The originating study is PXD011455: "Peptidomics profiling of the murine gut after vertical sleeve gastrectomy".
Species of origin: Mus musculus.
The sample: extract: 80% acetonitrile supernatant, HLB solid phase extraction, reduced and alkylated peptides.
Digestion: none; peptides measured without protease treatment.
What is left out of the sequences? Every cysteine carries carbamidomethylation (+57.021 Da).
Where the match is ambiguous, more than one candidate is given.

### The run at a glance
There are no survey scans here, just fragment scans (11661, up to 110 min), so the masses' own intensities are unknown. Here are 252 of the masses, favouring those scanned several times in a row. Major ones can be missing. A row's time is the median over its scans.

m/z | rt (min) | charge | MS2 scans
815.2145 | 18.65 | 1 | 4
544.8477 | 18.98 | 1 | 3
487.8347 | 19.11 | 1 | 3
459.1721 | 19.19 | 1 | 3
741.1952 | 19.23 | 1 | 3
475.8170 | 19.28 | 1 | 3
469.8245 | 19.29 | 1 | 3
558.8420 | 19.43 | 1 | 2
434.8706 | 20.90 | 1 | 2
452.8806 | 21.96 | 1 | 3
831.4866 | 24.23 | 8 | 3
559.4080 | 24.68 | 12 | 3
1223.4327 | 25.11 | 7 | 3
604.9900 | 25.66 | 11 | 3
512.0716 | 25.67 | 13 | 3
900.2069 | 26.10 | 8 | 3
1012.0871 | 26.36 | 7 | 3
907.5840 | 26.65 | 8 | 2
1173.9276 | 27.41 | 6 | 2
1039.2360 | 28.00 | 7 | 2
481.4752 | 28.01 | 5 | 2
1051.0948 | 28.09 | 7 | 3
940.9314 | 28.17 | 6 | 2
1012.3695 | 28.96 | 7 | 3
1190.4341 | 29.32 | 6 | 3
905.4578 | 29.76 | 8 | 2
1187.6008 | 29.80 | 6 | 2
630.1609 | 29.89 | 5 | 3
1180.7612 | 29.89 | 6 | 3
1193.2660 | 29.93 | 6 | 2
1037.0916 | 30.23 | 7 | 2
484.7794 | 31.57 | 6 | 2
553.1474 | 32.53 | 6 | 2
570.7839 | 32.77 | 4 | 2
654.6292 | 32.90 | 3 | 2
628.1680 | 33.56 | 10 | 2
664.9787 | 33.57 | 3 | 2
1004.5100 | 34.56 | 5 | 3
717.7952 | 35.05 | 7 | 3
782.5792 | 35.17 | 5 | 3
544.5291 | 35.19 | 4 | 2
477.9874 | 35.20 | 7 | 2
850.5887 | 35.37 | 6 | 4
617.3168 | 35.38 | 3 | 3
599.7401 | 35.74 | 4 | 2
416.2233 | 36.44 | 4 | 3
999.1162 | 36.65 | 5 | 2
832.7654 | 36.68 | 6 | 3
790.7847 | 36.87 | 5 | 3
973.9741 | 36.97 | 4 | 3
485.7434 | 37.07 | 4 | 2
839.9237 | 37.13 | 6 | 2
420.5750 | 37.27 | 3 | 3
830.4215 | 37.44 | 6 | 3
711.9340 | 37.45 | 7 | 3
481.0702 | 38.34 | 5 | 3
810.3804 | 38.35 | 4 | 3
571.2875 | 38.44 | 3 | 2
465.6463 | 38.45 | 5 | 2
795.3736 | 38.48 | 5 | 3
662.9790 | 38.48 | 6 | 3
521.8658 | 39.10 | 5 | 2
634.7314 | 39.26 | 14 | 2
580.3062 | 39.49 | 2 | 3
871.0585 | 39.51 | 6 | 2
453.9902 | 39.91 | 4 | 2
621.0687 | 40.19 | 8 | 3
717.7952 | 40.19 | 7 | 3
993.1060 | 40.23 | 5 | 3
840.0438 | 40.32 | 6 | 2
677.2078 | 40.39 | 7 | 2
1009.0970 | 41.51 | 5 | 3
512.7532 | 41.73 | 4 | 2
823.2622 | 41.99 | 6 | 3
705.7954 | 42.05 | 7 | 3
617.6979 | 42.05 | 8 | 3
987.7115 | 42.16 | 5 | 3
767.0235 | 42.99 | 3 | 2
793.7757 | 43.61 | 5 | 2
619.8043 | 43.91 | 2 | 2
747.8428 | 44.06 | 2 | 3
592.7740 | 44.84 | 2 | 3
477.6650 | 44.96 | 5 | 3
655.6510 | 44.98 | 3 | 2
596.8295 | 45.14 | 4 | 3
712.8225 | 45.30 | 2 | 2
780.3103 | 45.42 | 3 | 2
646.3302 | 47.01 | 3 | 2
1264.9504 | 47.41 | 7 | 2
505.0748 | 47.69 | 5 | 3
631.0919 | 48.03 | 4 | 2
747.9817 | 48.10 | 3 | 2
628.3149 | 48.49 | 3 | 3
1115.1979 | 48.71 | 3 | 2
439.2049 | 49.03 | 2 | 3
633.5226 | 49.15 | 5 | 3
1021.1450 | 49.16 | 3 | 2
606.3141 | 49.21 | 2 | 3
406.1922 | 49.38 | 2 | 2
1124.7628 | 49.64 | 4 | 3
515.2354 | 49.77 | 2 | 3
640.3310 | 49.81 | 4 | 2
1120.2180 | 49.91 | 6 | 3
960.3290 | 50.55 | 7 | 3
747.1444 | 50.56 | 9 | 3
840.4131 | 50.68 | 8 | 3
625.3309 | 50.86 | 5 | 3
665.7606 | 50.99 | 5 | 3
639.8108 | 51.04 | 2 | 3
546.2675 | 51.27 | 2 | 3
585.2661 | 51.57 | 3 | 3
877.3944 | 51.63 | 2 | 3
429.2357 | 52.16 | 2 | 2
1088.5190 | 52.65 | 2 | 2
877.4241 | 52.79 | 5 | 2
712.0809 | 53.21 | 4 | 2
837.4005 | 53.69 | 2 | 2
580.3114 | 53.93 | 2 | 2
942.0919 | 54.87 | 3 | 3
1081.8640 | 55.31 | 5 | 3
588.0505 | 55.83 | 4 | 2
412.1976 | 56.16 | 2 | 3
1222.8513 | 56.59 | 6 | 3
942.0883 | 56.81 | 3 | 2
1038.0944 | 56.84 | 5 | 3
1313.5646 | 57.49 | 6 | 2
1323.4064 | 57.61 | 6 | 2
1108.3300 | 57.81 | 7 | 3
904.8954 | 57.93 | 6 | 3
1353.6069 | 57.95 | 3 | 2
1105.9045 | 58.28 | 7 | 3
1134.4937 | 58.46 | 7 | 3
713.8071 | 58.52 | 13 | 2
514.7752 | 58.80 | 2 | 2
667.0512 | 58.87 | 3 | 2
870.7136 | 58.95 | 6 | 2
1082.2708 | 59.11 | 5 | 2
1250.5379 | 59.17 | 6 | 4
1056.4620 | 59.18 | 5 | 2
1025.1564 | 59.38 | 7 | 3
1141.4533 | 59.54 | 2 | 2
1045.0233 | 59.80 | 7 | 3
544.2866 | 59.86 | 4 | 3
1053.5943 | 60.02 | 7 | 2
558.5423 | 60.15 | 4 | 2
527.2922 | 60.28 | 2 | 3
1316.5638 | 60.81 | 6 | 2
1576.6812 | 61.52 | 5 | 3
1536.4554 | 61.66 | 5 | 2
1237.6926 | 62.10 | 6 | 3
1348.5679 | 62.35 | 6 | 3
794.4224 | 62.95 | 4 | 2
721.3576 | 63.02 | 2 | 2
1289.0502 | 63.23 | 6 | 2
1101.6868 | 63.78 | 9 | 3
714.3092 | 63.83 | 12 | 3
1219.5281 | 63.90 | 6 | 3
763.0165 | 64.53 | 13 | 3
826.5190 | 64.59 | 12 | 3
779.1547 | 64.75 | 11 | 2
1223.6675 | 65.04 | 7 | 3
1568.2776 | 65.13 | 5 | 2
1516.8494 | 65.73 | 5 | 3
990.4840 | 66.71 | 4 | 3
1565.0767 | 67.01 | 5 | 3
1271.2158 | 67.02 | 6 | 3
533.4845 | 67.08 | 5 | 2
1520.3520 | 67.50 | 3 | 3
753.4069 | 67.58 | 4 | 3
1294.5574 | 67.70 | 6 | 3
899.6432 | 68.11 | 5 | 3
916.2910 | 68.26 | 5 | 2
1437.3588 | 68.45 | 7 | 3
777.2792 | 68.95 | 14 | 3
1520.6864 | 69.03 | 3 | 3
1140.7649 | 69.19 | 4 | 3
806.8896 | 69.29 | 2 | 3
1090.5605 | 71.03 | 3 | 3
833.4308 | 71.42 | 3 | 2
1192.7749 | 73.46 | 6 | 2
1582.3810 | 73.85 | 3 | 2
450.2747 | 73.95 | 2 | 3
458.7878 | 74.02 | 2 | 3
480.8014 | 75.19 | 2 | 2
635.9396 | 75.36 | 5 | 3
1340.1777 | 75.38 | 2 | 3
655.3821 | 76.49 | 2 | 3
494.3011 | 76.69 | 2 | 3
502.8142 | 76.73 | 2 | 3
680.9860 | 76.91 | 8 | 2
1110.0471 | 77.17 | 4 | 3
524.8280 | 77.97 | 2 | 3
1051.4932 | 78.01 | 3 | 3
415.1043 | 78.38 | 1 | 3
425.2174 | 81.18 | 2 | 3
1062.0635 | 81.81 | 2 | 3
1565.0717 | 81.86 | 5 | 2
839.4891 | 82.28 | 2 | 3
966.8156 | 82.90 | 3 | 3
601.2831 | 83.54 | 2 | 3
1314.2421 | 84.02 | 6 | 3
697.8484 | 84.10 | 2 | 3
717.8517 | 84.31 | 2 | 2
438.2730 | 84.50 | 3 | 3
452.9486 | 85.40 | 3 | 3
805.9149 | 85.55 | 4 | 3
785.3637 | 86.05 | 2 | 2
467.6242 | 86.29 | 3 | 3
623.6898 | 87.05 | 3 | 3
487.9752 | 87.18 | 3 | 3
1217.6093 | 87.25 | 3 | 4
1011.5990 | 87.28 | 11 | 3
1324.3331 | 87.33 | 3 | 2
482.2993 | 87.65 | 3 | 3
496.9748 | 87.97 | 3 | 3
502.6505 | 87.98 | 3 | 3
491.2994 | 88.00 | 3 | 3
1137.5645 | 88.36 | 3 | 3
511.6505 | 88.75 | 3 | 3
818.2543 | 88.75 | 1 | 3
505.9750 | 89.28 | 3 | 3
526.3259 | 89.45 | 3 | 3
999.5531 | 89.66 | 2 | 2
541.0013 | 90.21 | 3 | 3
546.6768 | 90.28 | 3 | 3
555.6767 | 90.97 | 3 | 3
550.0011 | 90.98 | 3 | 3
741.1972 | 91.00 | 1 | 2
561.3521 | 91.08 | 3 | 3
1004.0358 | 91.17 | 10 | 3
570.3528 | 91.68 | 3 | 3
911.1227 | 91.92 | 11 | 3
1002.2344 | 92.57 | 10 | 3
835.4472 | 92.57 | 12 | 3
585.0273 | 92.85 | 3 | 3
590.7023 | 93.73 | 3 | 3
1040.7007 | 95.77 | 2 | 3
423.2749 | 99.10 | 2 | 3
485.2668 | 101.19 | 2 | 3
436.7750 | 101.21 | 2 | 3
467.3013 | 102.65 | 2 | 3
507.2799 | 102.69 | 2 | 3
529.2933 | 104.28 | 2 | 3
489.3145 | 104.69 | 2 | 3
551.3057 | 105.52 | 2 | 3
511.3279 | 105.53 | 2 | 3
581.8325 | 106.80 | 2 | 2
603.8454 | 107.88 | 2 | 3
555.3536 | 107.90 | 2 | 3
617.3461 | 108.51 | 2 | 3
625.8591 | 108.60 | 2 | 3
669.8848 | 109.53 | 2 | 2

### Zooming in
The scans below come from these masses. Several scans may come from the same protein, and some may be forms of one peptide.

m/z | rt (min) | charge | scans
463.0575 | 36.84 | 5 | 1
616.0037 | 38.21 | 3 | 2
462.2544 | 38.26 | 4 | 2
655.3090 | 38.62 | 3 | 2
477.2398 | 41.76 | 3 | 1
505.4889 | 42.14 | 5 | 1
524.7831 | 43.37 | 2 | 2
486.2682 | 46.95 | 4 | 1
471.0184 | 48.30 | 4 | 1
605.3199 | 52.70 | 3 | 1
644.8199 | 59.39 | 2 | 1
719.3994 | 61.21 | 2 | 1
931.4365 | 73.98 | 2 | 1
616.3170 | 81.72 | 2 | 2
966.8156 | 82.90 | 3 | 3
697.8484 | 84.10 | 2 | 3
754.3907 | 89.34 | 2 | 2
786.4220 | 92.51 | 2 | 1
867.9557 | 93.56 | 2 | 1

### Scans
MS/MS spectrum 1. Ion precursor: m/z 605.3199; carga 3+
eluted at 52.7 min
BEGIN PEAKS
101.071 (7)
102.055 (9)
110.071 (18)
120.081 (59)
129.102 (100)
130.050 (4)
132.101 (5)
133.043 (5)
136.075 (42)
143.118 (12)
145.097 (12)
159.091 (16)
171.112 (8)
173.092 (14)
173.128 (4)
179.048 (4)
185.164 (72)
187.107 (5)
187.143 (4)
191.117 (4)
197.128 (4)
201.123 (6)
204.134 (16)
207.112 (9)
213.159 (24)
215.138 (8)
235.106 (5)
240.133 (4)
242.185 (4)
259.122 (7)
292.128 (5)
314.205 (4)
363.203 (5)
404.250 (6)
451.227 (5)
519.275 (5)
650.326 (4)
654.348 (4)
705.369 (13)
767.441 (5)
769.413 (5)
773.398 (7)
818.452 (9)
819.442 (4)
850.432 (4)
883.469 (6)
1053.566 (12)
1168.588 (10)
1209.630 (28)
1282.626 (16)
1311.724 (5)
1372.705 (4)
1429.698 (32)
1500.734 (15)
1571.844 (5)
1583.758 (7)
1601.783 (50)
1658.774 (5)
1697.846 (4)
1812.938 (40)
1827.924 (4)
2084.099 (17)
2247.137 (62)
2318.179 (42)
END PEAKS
Peak assignments:
y2 204.134
y4 404.250
y5 519.275
y7 769.413
y8 883.469
y10 1053.566
y11 1168.588
y12 1282.626
y13 1429.698
y14 1500.734
y15 1601.783
b2 213.159
b3 314.205
y2-NH3 187.107
y15-H2O 1583.758
y16-NH3 1697.846
a2 185.164
Imm-H 110.071
Imm-F 120.081
Leading candidate: VITAFNDGLNHLDSLKG
Estimated probability: 0.99
From: Beta-globin (Hbb-bs, A8DUK4)

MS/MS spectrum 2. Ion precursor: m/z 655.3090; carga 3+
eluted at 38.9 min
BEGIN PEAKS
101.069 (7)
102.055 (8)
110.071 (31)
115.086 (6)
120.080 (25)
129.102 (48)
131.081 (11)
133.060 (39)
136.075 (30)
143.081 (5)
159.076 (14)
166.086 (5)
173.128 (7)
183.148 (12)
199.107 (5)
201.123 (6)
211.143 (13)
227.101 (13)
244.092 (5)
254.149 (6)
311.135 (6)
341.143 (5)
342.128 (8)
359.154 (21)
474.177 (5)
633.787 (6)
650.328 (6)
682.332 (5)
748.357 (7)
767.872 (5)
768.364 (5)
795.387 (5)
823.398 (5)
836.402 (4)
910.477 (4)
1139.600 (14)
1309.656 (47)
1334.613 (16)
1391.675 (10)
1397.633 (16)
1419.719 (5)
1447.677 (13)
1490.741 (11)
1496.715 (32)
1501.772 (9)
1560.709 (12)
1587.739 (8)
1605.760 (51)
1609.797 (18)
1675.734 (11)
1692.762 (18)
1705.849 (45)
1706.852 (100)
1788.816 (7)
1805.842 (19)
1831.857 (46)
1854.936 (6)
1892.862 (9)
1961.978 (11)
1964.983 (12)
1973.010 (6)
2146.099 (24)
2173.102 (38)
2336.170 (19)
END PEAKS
Peak assignments:
y1 133.060
y3 359.154
y4 474.177
y7 823.398
y14 1692.762
y15 1805.842
y16 1892.862
b2 159.076
b12 1391.675
b13 1490.741
b14 1605.760
b16 1831.857
y2-H2O 244.092
y3-H2O 341.143
y3-NH3 342.128
y14-NH3 1675.734
y15-NH3 1788.816
b3-H2O 254.149
b14-H2O 1587.739
a2 131.081
Imm-E 102.055
Imm-H 110.071
Leading candidate: ASLSELHCDKLHVDPEN
Estimated probability: 0.99
From: Beta-globin (Hbb-bs, A8DUK4) (or a close relative)

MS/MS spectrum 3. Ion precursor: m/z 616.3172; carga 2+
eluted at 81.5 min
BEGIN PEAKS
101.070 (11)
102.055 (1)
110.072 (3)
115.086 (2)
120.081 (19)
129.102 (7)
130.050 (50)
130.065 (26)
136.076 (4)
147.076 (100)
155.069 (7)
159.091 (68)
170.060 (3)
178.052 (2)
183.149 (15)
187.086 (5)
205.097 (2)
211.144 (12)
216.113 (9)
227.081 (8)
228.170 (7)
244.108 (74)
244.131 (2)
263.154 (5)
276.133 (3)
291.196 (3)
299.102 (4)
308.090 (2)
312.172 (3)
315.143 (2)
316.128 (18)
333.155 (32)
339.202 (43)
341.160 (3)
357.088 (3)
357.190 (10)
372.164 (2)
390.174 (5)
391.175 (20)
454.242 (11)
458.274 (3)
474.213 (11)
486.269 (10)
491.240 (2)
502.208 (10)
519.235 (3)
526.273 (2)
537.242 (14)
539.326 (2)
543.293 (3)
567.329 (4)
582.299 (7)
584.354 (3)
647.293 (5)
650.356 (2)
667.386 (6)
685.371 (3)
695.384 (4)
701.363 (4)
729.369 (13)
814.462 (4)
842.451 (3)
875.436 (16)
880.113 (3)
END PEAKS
Peak assignments:
y1 147.076
y2 333.155
y3 390.174
y4 537.242
y7 875.436
b2 244.108
b3 357.190
b4 454.242
b5 567.329
b6 695.384
b7 842.451
y1-NH3 130.050
y2-H2O 315.143
y2-NH3 316.128
y3-H2O 372.164
y4-H2O 519.235
a2 216.113
a6 667.386
a7 814.462
internal-LP-CO 183.149
internal-FG 205.097
internal-LP 211.144
internal-QF 276.133
internal-PLQ 339.202
internal-FGW 391.175
internal-PLQF 486.269
internal-PLQFG 543.293
internal-PLQFGW 729.369
Imm-Q 101.070
Imm-F 120.081
Imm-W 159.091
Leading candidate: WGLPLQFGWQ
Estimated probability: 0.99
From: Protein LEG1 homolog (Leg1, Q8C6C9)

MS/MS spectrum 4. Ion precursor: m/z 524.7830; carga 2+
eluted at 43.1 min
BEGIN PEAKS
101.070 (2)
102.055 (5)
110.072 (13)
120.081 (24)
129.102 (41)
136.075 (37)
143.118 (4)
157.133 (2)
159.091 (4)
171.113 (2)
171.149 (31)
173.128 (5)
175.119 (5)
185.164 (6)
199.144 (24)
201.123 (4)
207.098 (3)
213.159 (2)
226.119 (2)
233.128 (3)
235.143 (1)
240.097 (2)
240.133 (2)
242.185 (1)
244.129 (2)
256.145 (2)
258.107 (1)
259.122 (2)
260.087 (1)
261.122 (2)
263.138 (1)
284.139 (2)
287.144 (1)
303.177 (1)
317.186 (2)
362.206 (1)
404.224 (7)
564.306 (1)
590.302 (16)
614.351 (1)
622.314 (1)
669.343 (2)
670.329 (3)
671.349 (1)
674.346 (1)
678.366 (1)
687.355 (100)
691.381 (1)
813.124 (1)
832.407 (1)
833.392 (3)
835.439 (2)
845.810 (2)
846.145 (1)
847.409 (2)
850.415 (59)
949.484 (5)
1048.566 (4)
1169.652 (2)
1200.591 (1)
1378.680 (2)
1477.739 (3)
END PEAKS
Peak assignments:
y1 175.119
y2 303.177
y3 404.224
y4 590.302
y5 687.355
y6 850.415
y7 949.484
b2 199.144
b3 362.206
y4-NH3++ 287.144
y5-H2O 669.343
y5-NH3 670.329
y6-H2O 832.407
y6-NH3 833.392
a2 171.149
internal-YP-CO 233.128
internal-VY-CO 235.143
internal-PW-CO 256.145
internal-YP 261.122
internal-VY 263.138
internal-PW 284.139
Imm-Q 101.070
Imm-Y 136.075
Imm-W 159.091
Leading candidate: VVYPWTQR
Estimated probability: 0.99
From: Beta-globin (Hbb-bs, A8DUK4) (or a close relative)

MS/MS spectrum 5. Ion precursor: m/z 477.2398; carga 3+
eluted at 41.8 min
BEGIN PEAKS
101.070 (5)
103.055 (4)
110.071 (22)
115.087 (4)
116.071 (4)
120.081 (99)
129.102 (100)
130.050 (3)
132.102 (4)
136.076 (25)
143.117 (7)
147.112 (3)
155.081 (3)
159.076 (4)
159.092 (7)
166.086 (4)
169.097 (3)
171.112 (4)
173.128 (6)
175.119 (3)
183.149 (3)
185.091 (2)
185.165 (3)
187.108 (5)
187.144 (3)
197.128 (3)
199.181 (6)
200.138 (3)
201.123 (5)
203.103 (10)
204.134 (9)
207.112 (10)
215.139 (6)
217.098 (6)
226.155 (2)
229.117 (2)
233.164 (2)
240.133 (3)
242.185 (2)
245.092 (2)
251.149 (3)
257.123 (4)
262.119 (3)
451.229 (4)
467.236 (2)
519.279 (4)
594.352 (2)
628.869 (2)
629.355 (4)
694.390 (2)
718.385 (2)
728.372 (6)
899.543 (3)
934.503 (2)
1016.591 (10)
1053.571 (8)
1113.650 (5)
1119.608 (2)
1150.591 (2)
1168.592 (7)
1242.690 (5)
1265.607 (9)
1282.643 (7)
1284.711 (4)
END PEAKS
Against scan 1, the neutral mass is about 384.24 Da lighter. Recurring here: that scan's y2, y5, y10, y11 and y12.
Peak assignments:
y2 204.134
y5 519.279
y10 1053.571
y11 1168.592
y12 1282.643
b2 262.119
y2-NH3 187.108
y11-H2O 1150.591
y12-NH3 1265.607
b2-NH3 245.092
Imm-H 110.071
Imm-F 120.081
Leading candidate: FNDGLNHLDSLKG
Estimated probability: 0.90
From: Beta-globin (Hbb-bs, A8DUK4)

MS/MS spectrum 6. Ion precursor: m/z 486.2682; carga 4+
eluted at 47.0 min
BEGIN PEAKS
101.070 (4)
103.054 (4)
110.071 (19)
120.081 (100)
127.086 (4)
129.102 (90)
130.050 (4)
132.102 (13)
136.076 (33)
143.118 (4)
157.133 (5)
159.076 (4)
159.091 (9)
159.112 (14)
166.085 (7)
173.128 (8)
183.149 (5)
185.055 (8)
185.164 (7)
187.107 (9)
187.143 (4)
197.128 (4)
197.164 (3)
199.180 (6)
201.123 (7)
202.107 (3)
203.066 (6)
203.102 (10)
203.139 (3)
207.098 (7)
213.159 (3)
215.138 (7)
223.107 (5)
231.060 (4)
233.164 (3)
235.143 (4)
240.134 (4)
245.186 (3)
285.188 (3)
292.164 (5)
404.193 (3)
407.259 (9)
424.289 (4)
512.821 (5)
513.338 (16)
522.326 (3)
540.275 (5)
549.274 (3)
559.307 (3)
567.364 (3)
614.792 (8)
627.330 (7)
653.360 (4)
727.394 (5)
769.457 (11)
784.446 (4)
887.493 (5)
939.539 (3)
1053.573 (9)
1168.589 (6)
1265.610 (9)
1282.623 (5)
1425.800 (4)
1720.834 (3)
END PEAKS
Compared with scan 1, the neutral mass is about 128.11 Da heavier. Recurring here: that scan's y10, y11 and y12.
Peak assignments:
y3++ 159.112
y10 1053.573
y11 1168.589
y12 1282.623
b5 513.338
y2-NH3 187.107
y12-NH3 1265.610
b4-H2O 424.289
Imm-H 110.071
Imm-F 120.081
Leading candidate: KVITAFNDGLNHLDSLKG
Estimated probability: 0.90
From: Beta-globin (Hbb-bs, A8DUK4)

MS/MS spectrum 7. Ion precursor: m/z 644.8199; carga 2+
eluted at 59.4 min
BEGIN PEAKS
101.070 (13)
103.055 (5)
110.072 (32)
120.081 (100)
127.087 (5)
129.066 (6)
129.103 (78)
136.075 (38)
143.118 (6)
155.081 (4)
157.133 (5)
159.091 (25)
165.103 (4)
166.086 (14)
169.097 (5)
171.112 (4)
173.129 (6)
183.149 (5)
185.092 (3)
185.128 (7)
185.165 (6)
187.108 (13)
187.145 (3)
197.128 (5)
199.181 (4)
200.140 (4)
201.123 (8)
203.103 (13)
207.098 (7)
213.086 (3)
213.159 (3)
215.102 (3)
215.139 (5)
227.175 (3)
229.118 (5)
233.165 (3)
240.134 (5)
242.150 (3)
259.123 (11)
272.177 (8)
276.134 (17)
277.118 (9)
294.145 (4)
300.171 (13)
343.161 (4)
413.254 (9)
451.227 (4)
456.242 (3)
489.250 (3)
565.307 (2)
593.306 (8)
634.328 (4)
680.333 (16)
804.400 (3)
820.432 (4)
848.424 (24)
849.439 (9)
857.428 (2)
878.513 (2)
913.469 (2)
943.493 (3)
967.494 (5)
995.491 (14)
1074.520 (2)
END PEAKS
Peak assignments:
y1 166.086
y2 294.145
y9 1074.520
b2 215.102
b3 343.161
b4 456.242
b5 593.306
b6 680.333
b8 848.424
b9 995.491
y2-H2O 276.134
y2-NH3 277.118
b9-H2O++ 489.250
a2 187.108
a5 565.307
a8 820.432
a9 967.494
Imm-Q 101.070
Imm-H 110.072
Imm-F 120.081
Leading candidate: DVQLHSPAFQF
Estimated probability: 0.98
From: Clusterin (Clu, Q06890)

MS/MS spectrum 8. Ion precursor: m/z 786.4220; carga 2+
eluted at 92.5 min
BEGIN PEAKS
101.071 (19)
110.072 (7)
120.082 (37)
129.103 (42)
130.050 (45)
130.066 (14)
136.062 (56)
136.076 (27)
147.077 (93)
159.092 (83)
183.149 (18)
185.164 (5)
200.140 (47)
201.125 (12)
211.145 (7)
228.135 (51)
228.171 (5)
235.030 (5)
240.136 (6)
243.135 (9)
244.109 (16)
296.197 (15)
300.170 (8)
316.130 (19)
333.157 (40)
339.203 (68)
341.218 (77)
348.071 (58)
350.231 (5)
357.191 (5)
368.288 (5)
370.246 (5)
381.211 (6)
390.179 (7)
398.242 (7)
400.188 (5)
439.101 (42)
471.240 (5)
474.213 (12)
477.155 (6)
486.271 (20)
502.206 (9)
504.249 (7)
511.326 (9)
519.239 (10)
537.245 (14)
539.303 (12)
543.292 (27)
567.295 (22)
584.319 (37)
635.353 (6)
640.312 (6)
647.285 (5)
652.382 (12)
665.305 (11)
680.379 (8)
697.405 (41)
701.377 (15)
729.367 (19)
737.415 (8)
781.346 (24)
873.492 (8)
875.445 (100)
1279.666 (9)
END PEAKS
Against scan 3, the neutral mass is about 340.21 Da heavier. Recurring here: that scan's y1, y2, y3, y4 and y7. Moved by the same mass: that scan's b2 to 584.319 (b5 here), b3 to 697.405 (b6 here).
Peak assignments:
y1 147.077
y2 333.157
y3 390.179
y4 537.245
y5 665.305
y7 875.445
b2 228.135
b3 341.218
b5 584.319
b6 697.405
y1-NH3 130.050
y2-NH3 316.130
y4-H2O 519.239
b5-NH3 567.295
b6-NH3 680.379
a2 200.140
internal-LP-CO 183.149
internal-LP 211.145
internal-WG 244.109
internal-LW 300.170
internal-PLQ 339.203
internal-LWG 357.191
internal-PLQF 486.271
internal-PLQFG 543.292
Imm-Q 101.071
Imm-F 120.082
Imm-W 159.092
Leading candidate: NLLWGLPLQFGWQ
Estimated probability: 0.99
From: Protein LEG1 homolog (Leg1, Q8C6C9)

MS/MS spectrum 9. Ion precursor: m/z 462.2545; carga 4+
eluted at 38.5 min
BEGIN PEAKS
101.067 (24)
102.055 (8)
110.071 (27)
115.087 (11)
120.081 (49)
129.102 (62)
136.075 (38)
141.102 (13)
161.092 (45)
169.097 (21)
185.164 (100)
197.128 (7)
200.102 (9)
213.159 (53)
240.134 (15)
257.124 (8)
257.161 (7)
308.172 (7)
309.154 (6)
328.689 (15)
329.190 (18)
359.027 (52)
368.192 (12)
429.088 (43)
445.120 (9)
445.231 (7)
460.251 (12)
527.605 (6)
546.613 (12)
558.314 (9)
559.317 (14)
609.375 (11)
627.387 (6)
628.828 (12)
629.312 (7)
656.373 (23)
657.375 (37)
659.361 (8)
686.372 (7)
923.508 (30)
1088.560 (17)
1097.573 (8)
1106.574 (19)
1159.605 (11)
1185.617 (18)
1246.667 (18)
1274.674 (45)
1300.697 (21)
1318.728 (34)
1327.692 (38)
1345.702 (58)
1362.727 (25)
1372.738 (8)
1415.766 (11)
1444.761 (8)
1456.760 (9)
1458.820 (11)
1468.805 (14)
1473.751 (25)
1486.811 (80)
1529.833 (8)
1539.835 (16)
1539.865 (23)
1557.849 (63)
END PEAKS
Peak assignments:
y2 161.092
b2 213.159
b6 657.375
b6++ 329.190
b12 1318.728
b13 1415.766
b14 1486.811
b15 1557.849
b12-H2O 1300.697
b14-H2O 1468.805
b15-H2O 1539.835
a2 185.164
a14 1458.820
internal-PAA 240.134
internal-LGH 308.172
internal-PAAQ 368.192
internal-LGHH 445.231
Imm-H 110.071
Imm-F 120.081
Leading candidate: IVLGHHLGKDFTPAAQAA
Estimated probability: 0.90
From: Beta-globin (Hbb-bs, A8DUK4) (or a close relative)

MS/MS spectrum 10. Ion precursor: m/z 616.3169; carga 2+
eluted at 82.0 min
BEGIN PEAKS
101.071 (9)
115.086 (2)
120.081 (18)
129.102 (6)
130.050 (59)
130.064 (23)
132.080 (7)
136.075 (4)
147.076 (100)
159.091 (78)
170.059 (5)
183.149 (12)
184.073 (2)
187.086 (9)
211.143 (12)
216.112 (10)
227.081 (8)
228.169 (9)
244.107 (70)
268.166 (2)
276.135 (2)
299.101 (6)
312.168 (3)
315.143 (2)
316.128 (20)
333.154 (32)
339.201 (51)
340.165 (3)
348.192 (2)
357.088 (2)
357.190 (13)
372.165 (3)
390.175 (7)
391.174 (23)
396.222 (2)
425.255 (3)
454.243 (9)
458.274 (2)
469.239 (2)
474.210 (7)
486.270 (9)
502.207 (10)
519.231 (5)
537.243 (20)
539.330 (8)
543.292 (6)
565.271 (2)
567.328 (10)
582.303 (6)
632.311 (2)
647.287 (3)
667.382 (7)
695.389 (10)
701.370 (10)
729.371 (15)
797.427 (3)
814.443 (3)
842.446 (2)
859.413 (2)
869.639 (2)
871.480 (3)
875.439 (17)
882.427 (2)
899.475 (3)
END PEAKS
Same precursor as scan 3. Recurring here: scan 3's b5, b6, b7, y1, y2, y3, y4 and y7.
Peak assignments:
y1 147.076
y2 333.154
y3 390.175
y4 537.243
y7 875.439
b2 244.107
b3 357.190
b4 454.243
b5 567.328
b6 695.389
b7 842.446
b8 899.475
y1-NH3 130.050
y2-H2O 315.143
y2-NH3 316.128
y3-H2O 372.165
y4-H2O 519.231
a2 216.112
a5 539.330
a8 871.480
internal-LP-CO 183.149
internal-LP 211.143
internal-GLP 268.166
internal-QF 276.135
internal-PLQ 339.201
internal-FGW 391.174
internal-PLQF 486.270
internal-PLQFG 543.292
internal-PLQFGW 729.371
Imm-Q 101.071
Imm-F 120.081
Imm-W 159.091
Leading candidate: WGLPLQFGWQ
Estimated probability: 0.99
From: Protein LEG1 homolog (Leg1, Q8C6C9)

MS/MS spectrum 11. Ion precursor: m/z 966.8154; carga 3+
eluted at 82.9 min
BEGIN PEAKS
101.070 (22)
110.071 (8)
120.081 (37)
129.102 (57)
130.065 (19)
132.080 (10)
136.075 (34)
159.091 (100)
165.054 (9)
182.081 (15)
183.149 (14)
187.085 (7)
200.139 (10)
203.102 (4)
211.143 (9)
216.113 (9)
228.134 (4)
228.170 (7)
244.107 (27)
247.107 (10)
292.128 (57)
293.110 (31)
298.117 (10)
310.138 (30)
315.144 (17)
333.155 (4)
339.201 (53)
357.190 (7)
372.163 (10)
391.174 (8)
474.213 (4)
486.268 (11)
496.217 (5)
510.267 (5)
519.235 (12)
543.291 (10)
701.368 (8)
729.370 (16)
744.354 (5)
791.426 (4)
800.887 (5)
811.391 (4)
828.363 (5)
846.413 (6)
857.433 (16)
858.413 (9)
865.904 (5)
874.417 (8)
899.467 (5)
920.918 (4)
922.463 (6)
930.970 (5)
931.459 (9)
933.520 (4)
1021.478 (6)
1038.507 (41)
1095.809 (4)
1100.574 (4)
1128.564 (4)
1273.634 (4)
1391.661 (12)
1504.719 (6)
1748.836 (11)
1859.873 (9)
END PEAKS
Peak assignments:
y1 182.081
y2 310.138
y3 496.217
y6 828.363
y8 1038.507
b4 510.267
b12 1391.661
b13 1504.719
b15++ 874.417
b16++ 930.970
y2-H2O 292.128
y2-NH3 293.110
y8-NH3 1021.478
b13-NH3++ 744.354
b15-NH3++ 865.904
b16-NH3++ 922.463
internal-QFG 333.155
internal-PLQ 339.201
internal-LWG 357.190
internal-GWQ 372.163
internal-FGW 391.174
internal-PLQF 486.268
internal-QFGW 519.235
internal-PLQFG 543.291
internal-PLQFGW 729.370
Imm-Q 101.070
Imm-F 120.081
Imm-Y 136.075
Imm-W 159.091
Leading candidate: FAKYGPENEQNLLWGLPLQFGWQY
Estimated probability: 0.90
From: Protein LEG1 homolog (Leg1, Q8C6C9)

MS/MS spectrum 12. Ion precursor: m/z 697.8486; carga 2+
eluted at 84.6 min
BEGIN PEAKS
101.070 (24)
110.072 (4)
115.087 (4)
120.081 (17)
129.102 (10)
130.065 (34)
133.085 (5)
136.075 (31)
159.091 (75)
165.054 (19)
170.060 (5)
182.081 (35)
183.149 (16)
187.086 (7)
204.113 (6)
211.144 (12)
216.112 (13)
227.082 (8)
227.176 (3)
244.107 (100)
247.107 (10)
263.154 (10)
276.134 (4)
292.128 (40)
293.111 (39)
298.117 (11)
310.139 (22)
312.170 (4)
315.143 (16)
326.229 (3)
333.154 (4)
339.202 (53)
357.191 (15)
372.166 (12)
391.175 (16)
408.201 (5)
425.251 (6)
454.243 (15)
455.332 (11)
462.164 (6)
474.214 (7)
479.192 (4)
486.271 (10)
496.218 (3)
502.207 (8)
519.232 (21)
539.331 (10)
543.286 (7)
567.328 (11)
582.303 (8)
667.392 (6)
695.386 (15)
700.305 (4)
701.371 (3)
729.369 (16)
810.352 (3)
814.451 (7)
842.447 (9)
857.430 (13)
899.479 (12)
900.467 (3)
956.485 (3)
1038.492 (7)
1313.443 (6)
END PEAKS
Compared with scan 3, the neutral mass is about 163.06 Da heavier. The peaks in common include scan 3's b2, b3, b4, b5, b6 and b7. Moved by the same mass: scan 3's y1 to 310.139 (y2 here), y2 to 496.218 (y3 here), y4 to 700.305 (y5 here), y7 to 1038.492 (y8 here).
Peak assignments:
y1 182.081
y2 310.139
y3 496.218
y5 700.305
y8 1038.492
b2 244.107
b3 357.191
b4 454.243
b5 567.328
b6 695.386
b7 842.447
b8 899.479
y2-H2O 292.128
y2-NH3 293.111
y3-NH3 479.192
a2 216.112
a5 539.331
a6 667.392
internal-LP-CO 183.149
internal-LP 211.144
internal-QF 276.134
internal-WQ 315.143
internal-QFG 333.154
internal-PLQ 339.202
internal-GWQ 372.166
internal-FGW 391.175
internal-PLQF 486.271
internal-QFGW 519.232
internal-PLQFGW 729.369
Imm-Q 101.070
Imm-F 120.081
Imm-Y 136.075
Imm-W 159.091
Leading candidate: WGLPLQFGWQY
Estimated probability: 0.99
From: Protein LEG1 homolog (Leg1, Q8C6C9)

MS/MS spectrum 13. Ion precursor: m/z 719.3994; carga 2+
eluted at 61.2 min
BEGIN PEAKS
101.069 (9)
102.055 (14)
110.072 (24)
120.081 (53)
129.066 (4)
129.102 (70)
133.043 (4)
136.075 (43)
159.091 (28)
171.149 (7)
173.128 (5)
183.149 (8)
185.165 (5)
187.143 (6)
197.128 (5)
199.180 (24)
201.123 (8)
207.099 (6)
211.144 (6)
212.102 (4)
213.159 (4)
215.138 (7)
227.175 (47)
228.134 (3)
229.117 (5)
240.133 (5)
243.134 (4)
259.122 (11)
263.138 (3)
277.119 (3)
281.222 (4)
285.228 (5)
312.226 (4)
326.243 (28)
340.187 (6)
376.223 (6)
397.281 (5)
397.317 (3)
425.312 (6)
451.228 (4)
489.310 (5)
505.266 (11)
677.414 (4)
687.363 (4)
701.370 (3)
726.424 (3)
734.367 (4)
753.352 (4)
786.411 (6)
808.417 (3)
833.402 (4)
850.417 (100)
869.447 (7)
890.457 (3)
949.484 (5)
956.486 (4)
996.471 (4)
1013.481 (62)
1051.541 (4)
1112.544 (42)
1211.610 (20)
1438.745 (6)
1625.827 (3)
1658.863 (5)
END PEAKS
Peak assignments:
y6 850.417
y7 1013.481
y8 1112.544
y9 1211.610
b2 227.175
b3 326.243
b4 425.312
a2 199.180
a4 397.317
internal-LV-CO 185.165
internal-LV 213.159
internal-VY 263.138
internal-LVV 312.226
Imm-Q 101.069
Imm-Y 136.075
Imm-W 159.091
Leading candidate: LLVVYPWTQRY
Estimated probability: 0.90
From: Beta-globin (Hbb-bs, A8DUK4) (or a close relative)

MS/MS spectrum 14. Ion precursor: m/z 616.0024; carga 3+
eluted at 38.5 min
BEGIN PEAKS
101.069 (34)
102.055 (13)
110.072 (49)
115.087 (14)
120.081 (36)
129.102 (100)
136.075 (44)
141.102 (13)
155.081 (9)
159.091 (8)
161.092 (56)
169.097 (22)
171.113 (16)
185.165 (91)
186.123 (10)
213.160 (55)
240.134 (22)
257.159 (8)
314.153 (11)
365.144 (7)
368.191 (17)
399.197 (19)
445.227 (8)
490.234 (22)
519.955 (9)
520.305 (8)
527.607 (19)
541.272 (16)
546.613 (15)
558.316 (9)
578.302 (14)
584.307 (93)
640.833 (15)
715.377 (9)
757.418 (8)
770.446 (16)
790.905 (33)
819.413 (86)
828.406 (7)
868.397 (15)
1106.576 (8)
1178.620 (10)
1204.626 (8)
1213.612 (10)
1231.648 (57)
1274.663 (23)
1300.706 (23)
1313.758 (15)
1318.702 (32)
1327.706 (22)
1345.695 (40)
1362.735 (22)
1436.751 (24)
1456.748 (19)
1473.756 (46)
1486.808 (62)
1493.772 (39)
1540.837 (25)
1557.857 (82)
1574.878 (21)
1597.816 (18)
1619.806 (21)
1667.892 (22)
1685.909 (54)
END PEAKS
The same neutral mass as scan 9, in a different charge state and at about the same time. The peaks in common include that scan's b2, b14, b15 and y2.
Peak assignments:
y2 161.092
b2 213.160
b14 1486.808
b15 1557.857
b16 1685.909
b12-H2O 1300.706
b15-NH3 1540.837
b16-H2O 1667.892
a2 185.165
internal-PAA 240.134
internal-PAAQ 368.191
internal-LGHH 445.227
Imm-Q 101.069
Imm-H 110.072
Imm-F 120.081
Leading candidate: IVLGHHLGKDFTPAAQAA
Estimated probability: 0.85
From: Beta-globin (Hbb-bs, A8DUK4) (or a close relative)

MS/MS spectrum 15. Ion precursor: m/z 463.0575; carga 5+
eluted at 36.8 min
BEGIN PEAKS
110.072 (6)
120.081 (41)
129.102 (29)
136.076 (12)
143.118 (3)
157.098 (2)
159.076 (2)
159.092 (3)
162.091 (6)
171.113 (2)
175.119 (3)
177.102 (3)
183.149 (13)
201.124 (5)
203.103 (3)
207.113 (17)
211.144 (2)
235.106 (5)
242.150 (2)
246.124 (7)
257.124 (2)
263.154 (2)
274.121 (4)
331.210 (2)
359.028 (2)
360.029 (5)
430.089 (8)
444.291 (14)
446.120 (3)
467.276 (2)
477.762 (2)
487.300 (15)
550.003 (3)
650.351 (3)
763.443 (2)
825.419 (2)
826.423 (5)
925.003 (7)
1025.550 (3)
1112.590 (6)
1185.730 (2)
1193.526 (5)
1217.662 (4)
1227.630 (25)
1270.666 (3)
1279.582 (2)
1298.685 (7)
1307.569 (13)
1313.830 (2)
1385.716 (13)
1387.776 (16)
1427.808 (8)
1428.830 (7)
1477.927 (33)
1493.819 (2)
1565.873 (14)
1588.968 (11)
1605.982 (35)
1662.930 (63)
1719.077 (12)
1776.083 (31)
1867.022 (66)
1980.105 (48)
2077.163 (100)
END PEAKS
Peak assignments:
y1 175.119
y4 487.300
y5 650.351
y6 763.443
y11 1428.830
y12 1565.873
y13 1662.930
y15 1867.022
y16 1980.105
y17 2077.163
b2 235.106
b17++ 1025.550
y15-H2O++ 925.003
a2 207.113
internal-IG-CO 143.118
internal-IG 171.113
internal-PI-CO 183.149
internal-PI 211.144
Imm-H 110.072
Imm-F 120.081
Imm-Y 136.076
Leading candidate: FSPIGFPHKRPHFLYPKSR
Estimated probability: 0.99
From: Clusterin (Clu, Q06890)

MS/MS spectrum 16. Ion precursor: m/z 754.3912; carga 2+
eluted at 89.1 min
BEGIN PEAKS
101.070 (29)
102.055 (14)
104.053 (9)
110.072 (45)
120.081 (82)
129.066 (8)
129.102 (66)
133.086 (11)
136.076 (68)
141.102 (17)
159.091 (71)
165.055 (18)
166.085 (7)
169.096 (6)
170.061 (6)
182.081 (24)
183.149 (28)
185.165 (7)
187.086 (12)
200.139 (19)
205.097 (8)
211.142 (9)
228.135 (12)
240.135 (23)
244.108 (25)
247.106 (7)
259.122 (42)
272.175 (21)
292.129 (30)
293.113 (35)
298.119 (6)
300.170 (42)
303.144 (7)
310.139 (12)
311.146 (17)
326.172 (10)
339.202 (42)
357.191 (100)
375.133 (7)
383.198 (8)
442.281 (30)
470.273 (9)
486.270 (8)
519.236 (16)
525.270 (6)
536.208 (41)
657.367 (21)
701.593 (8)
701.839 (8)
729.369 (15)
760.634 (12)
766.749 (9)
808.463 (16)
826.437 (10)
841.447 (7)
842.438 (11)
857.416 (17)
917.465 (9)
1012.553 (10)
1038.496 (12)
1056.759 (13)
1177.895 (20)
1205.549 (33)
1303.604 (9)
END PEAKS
Against scan 12, the neutral mass is about 113.09 Da heavier. Shared peaks include that scan's y1, y2 and y8. Moved by the same mass: that scan's b2 to 357.191 (b3 here), b3 to 470.273 (b4 here), b6 to 808.463 (b7 here), b8 to 1012.553 (b9 here).
Peak assignments:
y1 182.081
y2 310.139
y8 1038.496
b2 300.170
b3 357.191
b4 470.273
b7 808.463
b9 1012.553
y2-H2O 292.129
y2-NH3 293.113
y4-NH3 536.208
a2 272.175
a4 442.281
internal-PLQ 339.202
internal-PLQF 486.270
internal-QFGW 519.236
internal-PLQFGW 729.369
Imm-Q 101.070
Imm-F 120.081
Imm-Y 136.076
Imm-W 159.091
Leading candidate: LWGLPLQFGWQY
Estimated probability: 0.99
From: Protein LEG1 homolog (Leg1, Q8C6C9)

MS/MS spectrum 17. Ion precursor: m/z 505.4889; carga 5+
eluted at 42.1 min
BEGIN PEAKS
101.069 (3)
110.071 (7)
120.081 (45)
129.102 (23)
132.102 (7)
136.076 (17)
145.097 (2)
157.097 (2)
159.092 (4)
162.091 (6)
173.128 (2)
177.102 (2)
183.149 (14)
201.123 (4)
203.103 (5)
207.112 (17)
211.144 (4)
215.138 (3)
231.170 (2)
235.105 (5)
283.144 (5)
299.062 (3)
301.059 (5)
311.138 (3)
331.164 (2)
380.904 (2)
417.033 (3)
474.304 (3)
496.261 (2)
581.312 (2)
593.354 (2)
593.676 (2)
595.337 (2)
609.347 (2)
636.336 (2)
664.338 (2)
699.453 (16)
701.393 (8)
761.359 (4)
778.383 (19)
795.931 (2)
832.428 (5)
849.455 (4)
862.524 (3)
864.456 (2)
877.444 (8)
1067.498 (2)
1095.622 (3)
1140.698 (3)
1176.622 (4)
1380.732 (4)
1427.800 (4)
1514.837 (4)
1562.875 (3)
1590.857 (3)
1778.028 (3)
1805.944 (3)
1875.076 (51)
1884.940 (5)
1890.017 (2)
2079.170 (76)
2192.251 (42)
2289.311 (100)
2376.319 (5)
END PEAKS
Compared with scan 15, this peptide measures about 212.16 Da heavier. The peaks in common include that scan's b2. Moved by the same mass: that scan's y4 to 699.453 (y6 here), y5 to 862.524 (y7 here), y12 to 1778.028 (y14 here), y13 to 1875.076 (y15 here), y15 to 2079.170 (y17 here).
Peak assignments:
y2 231.170
y4 474.304
y6 699.453
y7 862.524
y14 1778.028
y14+++ 593.354
y15 1875.076
y17 2079.170
y18 2192.251
y19 2289.311
y20 2376.319
b2 235.105
b12++ 701.393
a2 207.112
internal-PI-CO 183.149
internal-PI 211.144
Imm-H 110.071
Imm-F 120.081
Imm-Y 136.076
Leading candidate: FSPIGFPHKRPHFLYPKSRLV
Estimated probability: 0.99
From: Clusterin (Clu, Q06890)

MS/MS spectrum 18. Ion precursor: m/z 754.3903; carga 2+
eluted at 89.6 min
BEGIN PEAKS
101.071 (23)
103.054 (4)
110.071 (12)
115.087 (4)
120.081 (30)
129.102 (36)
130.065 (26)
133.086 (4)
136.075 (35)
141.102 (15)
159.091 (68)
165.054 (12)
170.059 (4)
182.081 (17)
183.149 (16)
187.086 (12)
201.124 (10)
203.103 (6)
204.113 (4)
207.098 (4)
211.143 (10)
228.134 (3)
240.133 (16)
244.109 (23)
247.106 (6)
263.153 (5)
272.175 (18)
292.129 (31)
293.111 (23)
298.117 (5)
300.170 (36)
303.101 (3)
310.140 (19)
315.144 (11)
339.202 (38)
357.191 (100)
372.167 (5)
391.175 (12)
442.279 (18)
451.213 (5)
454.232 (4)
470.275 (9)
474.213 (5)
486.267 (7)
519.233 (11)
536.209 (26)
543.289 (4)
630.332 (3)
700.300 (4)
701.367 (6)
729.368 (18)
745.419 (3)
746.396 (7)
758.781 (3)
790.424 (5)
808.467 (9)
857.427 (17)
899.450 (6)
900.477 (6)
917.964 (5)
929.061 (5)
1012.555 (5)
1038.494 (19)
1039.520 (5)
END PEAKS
The same precursor as scan 16. The peaks in common include scan 16's b2, b3, b4, b7, b9, y1, y2 and y8.
Peak assignments:
y1 182.081
y2 310.140
y5 700.300
y8 1038.494
b2 300.170
b3 357.191
b4 470.275
b7 808.467
b9 1012.555
y2-H2O 292.129
y2-NH3 293.111
y4-NH3 536.209
a2 272.175
a4 442.279
internal-LP-CO 183.149
internal-LP 211.143
internal-WG 244.109
internal-WQ 315.144
internal-PLQ 339.202
internal-GWQ 372.167
internal-FGW 391.175
internal-PLQF 486.267
internal-QFGW 519.233
internal-PLQFG 543.289
internal-PLQFGW 729.368
Imm-Q 101.071
Imm-F 120.081
Imm-Y 136.075
Imm-W 159.091
Leading candidate: LWGLPLQFGWQY
Estimated probability: 0.99
From: Protein LEG1 homolog (Leg1, Q8C6C9)

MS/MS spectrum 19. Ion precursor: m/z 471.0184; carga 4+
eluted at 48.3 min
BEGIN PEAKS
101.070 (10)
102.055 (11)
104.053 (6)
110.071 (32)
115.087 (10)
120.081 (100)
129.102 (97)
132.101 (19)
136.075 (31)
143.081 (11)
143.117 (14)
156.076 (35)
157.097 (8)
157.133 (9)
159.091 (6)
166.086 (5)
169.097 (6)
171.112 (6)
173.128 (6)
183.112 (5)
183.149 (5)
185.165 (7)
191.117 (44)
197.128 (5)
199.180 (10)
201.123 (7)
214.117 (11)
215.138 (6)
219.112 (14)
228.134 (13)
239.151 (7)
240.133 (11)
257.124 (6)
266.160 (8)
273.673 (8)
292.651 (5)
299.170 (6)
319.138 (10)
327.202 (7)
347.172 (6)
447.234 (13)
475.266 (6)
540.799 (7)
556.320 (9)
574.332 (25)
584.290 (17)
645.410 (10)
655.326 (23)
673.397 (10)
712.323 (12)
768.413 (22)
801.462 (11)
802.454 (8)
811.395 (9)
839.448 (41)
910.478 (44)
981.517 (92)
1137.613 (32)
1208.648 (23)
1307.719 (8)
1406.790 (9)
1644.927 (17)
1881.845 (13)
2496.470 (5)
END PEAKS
Peak assignments:
y1 156.076
y2 319.138
y3 447.234
y4 584.290
y4++ 292.651
y5 655.326
y6 768.413
y7 839.448
y8 910.478
y9 981.517
y10++ 540.799
y11 1137.613
y12 1208.648
y13 1307.719
y14 1406.790
b2 219.112
b3 347.172
b4 475.266
b5 574.332
b6 673.397
b8 801.462
b5-H2O 556.320
a2 191.117
a6 645.410
internal-AA-CO 115.087
internal-GV-CO 129.102
internal-AA 143.081
internal-VA-CO 143.117
internal-GV 157.097
internal-VA 171.112
internal-AAA 214.117
internal-VAG 228.134
internal-HK 266.160
internal-AGVA 299.170
internal-VVAG 327.202
Imm-Q 101.070
Imm-H 110.071
Imm-F 120.081
Imm-Y 136.075
Leading candidate: AFQKVVAGVAAALAHKYH
Estimated probability: 0.99
From: Beta-globin (Hbb-bs, A8DUK4)

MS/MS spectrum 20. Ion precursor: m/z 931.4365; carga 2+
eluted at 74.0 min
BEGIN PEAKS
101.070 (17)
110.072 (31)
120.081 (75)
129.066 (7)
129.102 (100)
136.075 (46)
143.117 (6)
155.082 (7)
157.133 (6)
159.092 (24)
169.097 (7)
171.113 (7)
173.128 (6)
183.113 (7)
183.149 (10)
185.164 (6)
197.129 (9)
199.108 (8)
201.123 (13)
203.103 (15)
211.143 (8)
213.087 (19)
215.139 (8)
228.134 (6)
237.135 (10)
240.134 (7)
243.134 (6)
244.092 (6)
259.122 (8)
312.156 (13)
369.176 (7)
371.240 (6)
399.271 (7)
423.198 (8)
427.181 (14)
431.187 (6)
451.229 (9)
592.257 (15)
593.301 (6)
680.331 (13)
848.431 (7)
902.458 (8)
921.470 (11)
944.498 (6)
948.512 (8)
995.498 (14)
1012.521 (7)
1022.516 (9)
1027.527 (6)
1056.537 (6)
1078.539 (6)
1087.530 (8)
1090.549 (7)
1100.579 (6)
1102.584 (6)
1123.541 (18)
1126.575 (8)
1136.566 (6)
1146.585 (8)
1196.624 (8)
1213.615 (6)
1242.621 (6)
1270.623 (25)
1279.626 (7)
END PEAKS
Relative to scan 7, this peptide measures about 573.23 Da heavier. Recurring here: that scan's b5, b6, b8 and b9.
Peak assignments:
y5 592.257
b5 593.301
b6 680.331
b8 848.431
b9 995.498
b10 1123.541
b11 1270.623
a11 1242.621
internal-PDV 312.156
internal-FQF 423.198
internal-PDVD 427.181
Imm-Q 101.070
Imm-H 110.072
Imm-F 120.081
Leading candidate: DVQLHSPAFQFPDVDF
Estimated probability: 0.90
From: Clusterin (Clu, Q06890)

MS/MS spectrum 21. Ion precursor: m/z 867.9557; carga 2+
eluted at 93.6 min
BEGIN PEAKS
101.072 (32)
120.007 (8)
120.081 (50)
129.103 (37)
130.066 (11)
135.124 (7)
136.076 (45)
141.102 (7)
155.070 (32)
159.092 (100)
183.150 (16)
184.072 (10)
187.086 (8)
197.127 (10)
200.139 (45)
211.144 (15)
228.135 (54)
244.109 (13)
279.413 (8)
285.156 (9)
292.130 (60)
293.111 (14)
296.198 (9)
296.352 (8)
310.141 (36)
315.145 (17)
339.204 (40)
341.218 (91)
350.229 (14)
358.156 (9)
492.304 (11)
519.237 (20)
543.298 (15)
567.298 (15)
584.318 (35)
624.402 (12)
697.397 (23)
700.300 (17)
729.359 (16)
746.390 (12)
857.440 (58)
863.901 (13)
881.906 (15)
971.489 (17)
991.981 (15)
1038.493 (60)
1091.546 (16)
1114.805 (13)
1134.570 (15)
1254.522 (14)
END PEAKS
Relative to scan 8, this peptide measures about 163.07 Da heavier. Recurring here: that scan's b2, b3, b5 and b6. Moved by the same mass: that scan's y1 to 310.141 (y2 here), y4 to 700.300 (y5 here), y7 to 1038.493 (y8 here).
Peak assignments:
y2 310.141
y5 700.300
y8 1038.493
b2 228.135
b3 341.218
b5 584.318
b6 697.397
y2-H2O 292.130
y2-NH3 293.111
y9-NH3 1134.570
b5-NH3 567.298
a2 200.139
internal-LP-CO 183.150
internal-LP 211.144
internal-WG 244.109
internal-WQ 315.145
internal-PLQ 339.204
internal-QFGW 519.237
Imm-Q 101.072
Imm-F 120.081
Imm-Y 136.076
Imm-W 159.092
Leading candidate: NLLWGLPLQFGWQY
Estimated probability: 0.90
From: Protein LEG1 homolog (Leg1, Q8C6C9)

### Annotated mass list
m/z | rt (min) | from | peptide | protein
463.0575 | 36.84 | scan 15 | FSPIGFPHKRPHFLYPKSR | Clu
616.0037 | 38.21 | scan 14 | IVLGHHLGKDFTPAAQAA | Hbb-bs (or a close relative)
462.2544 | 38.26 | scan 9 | IVLGHHLGKDFTPAAQAA | Hbb-bs (or a close relative)
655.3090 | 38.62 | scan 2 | ASLSELHCDKLHVDPEN | Hbb-bs (or a close relative)
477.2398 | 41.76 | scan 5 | FNDGLNHLDSLKG | Hbb-bs
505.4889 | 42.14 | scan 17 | FSPIGFPHKRPHFLYPKSRLV | Clu
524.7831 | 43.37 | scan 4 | VVYPWTQR | Hbb-bs (or a close relative)
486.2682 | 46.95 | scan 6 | KVITAFNDGLNHLDSLKG | Hbb-bs
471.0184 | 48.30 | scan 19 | AFQKVVAGVAAALAHKYH | Hbb-bs
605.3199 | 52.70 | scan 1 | VITAFNDGLNHLDSLKG | Hbb-bs
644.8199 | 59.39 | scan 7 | DVQLHSPAFQF | Clu
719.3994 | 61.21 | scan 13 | LLVVYPWTQRY | Hbb-bs (or a close relative)
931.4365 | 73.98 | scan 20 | DVQLHSPAFQFPDVDF | Clu
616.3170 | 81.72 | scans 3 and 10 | WGLPLQFGWQ | Leg1
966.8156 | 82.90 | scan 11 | FAKYGPENEQNLLWGLPLQFGWQY | Leg1
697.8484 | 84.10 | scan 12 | WGLPLQFGWQY | Leg1
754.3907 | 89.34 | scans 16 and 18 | LWGLPLQFGWQY | Leg1
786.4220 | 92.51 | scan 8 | NLLWGLPLQFGWQ | Leg1
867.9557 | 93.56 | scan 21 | NLLWGLPLQFGWQY | Leg1

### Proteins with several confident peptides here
- Scans 1, 2, 4, 5, 6, 9, 13, 14 and 19: 8 peptides of Beta-globin (Hbb-bs, A8DUK4). These scans cover residues 32-42, 67-84, 87-103 and 113-147 of its 147 residues. 4 of the peptides could also come from a close relative.
- Scans 3, 8, 10, 11, 12, 16, 18 and 21: 6 peptides of Protein LEG1 homolog (Leg1, Q8C6C9). These scans cover residues 75-98 of its 337 residues.
- Scans 7, 15, 17 and 20: 4 peptides of Clusterin (Clu, Q06890). These scans cover residues 205-225 and 258-273 of its 448 residues.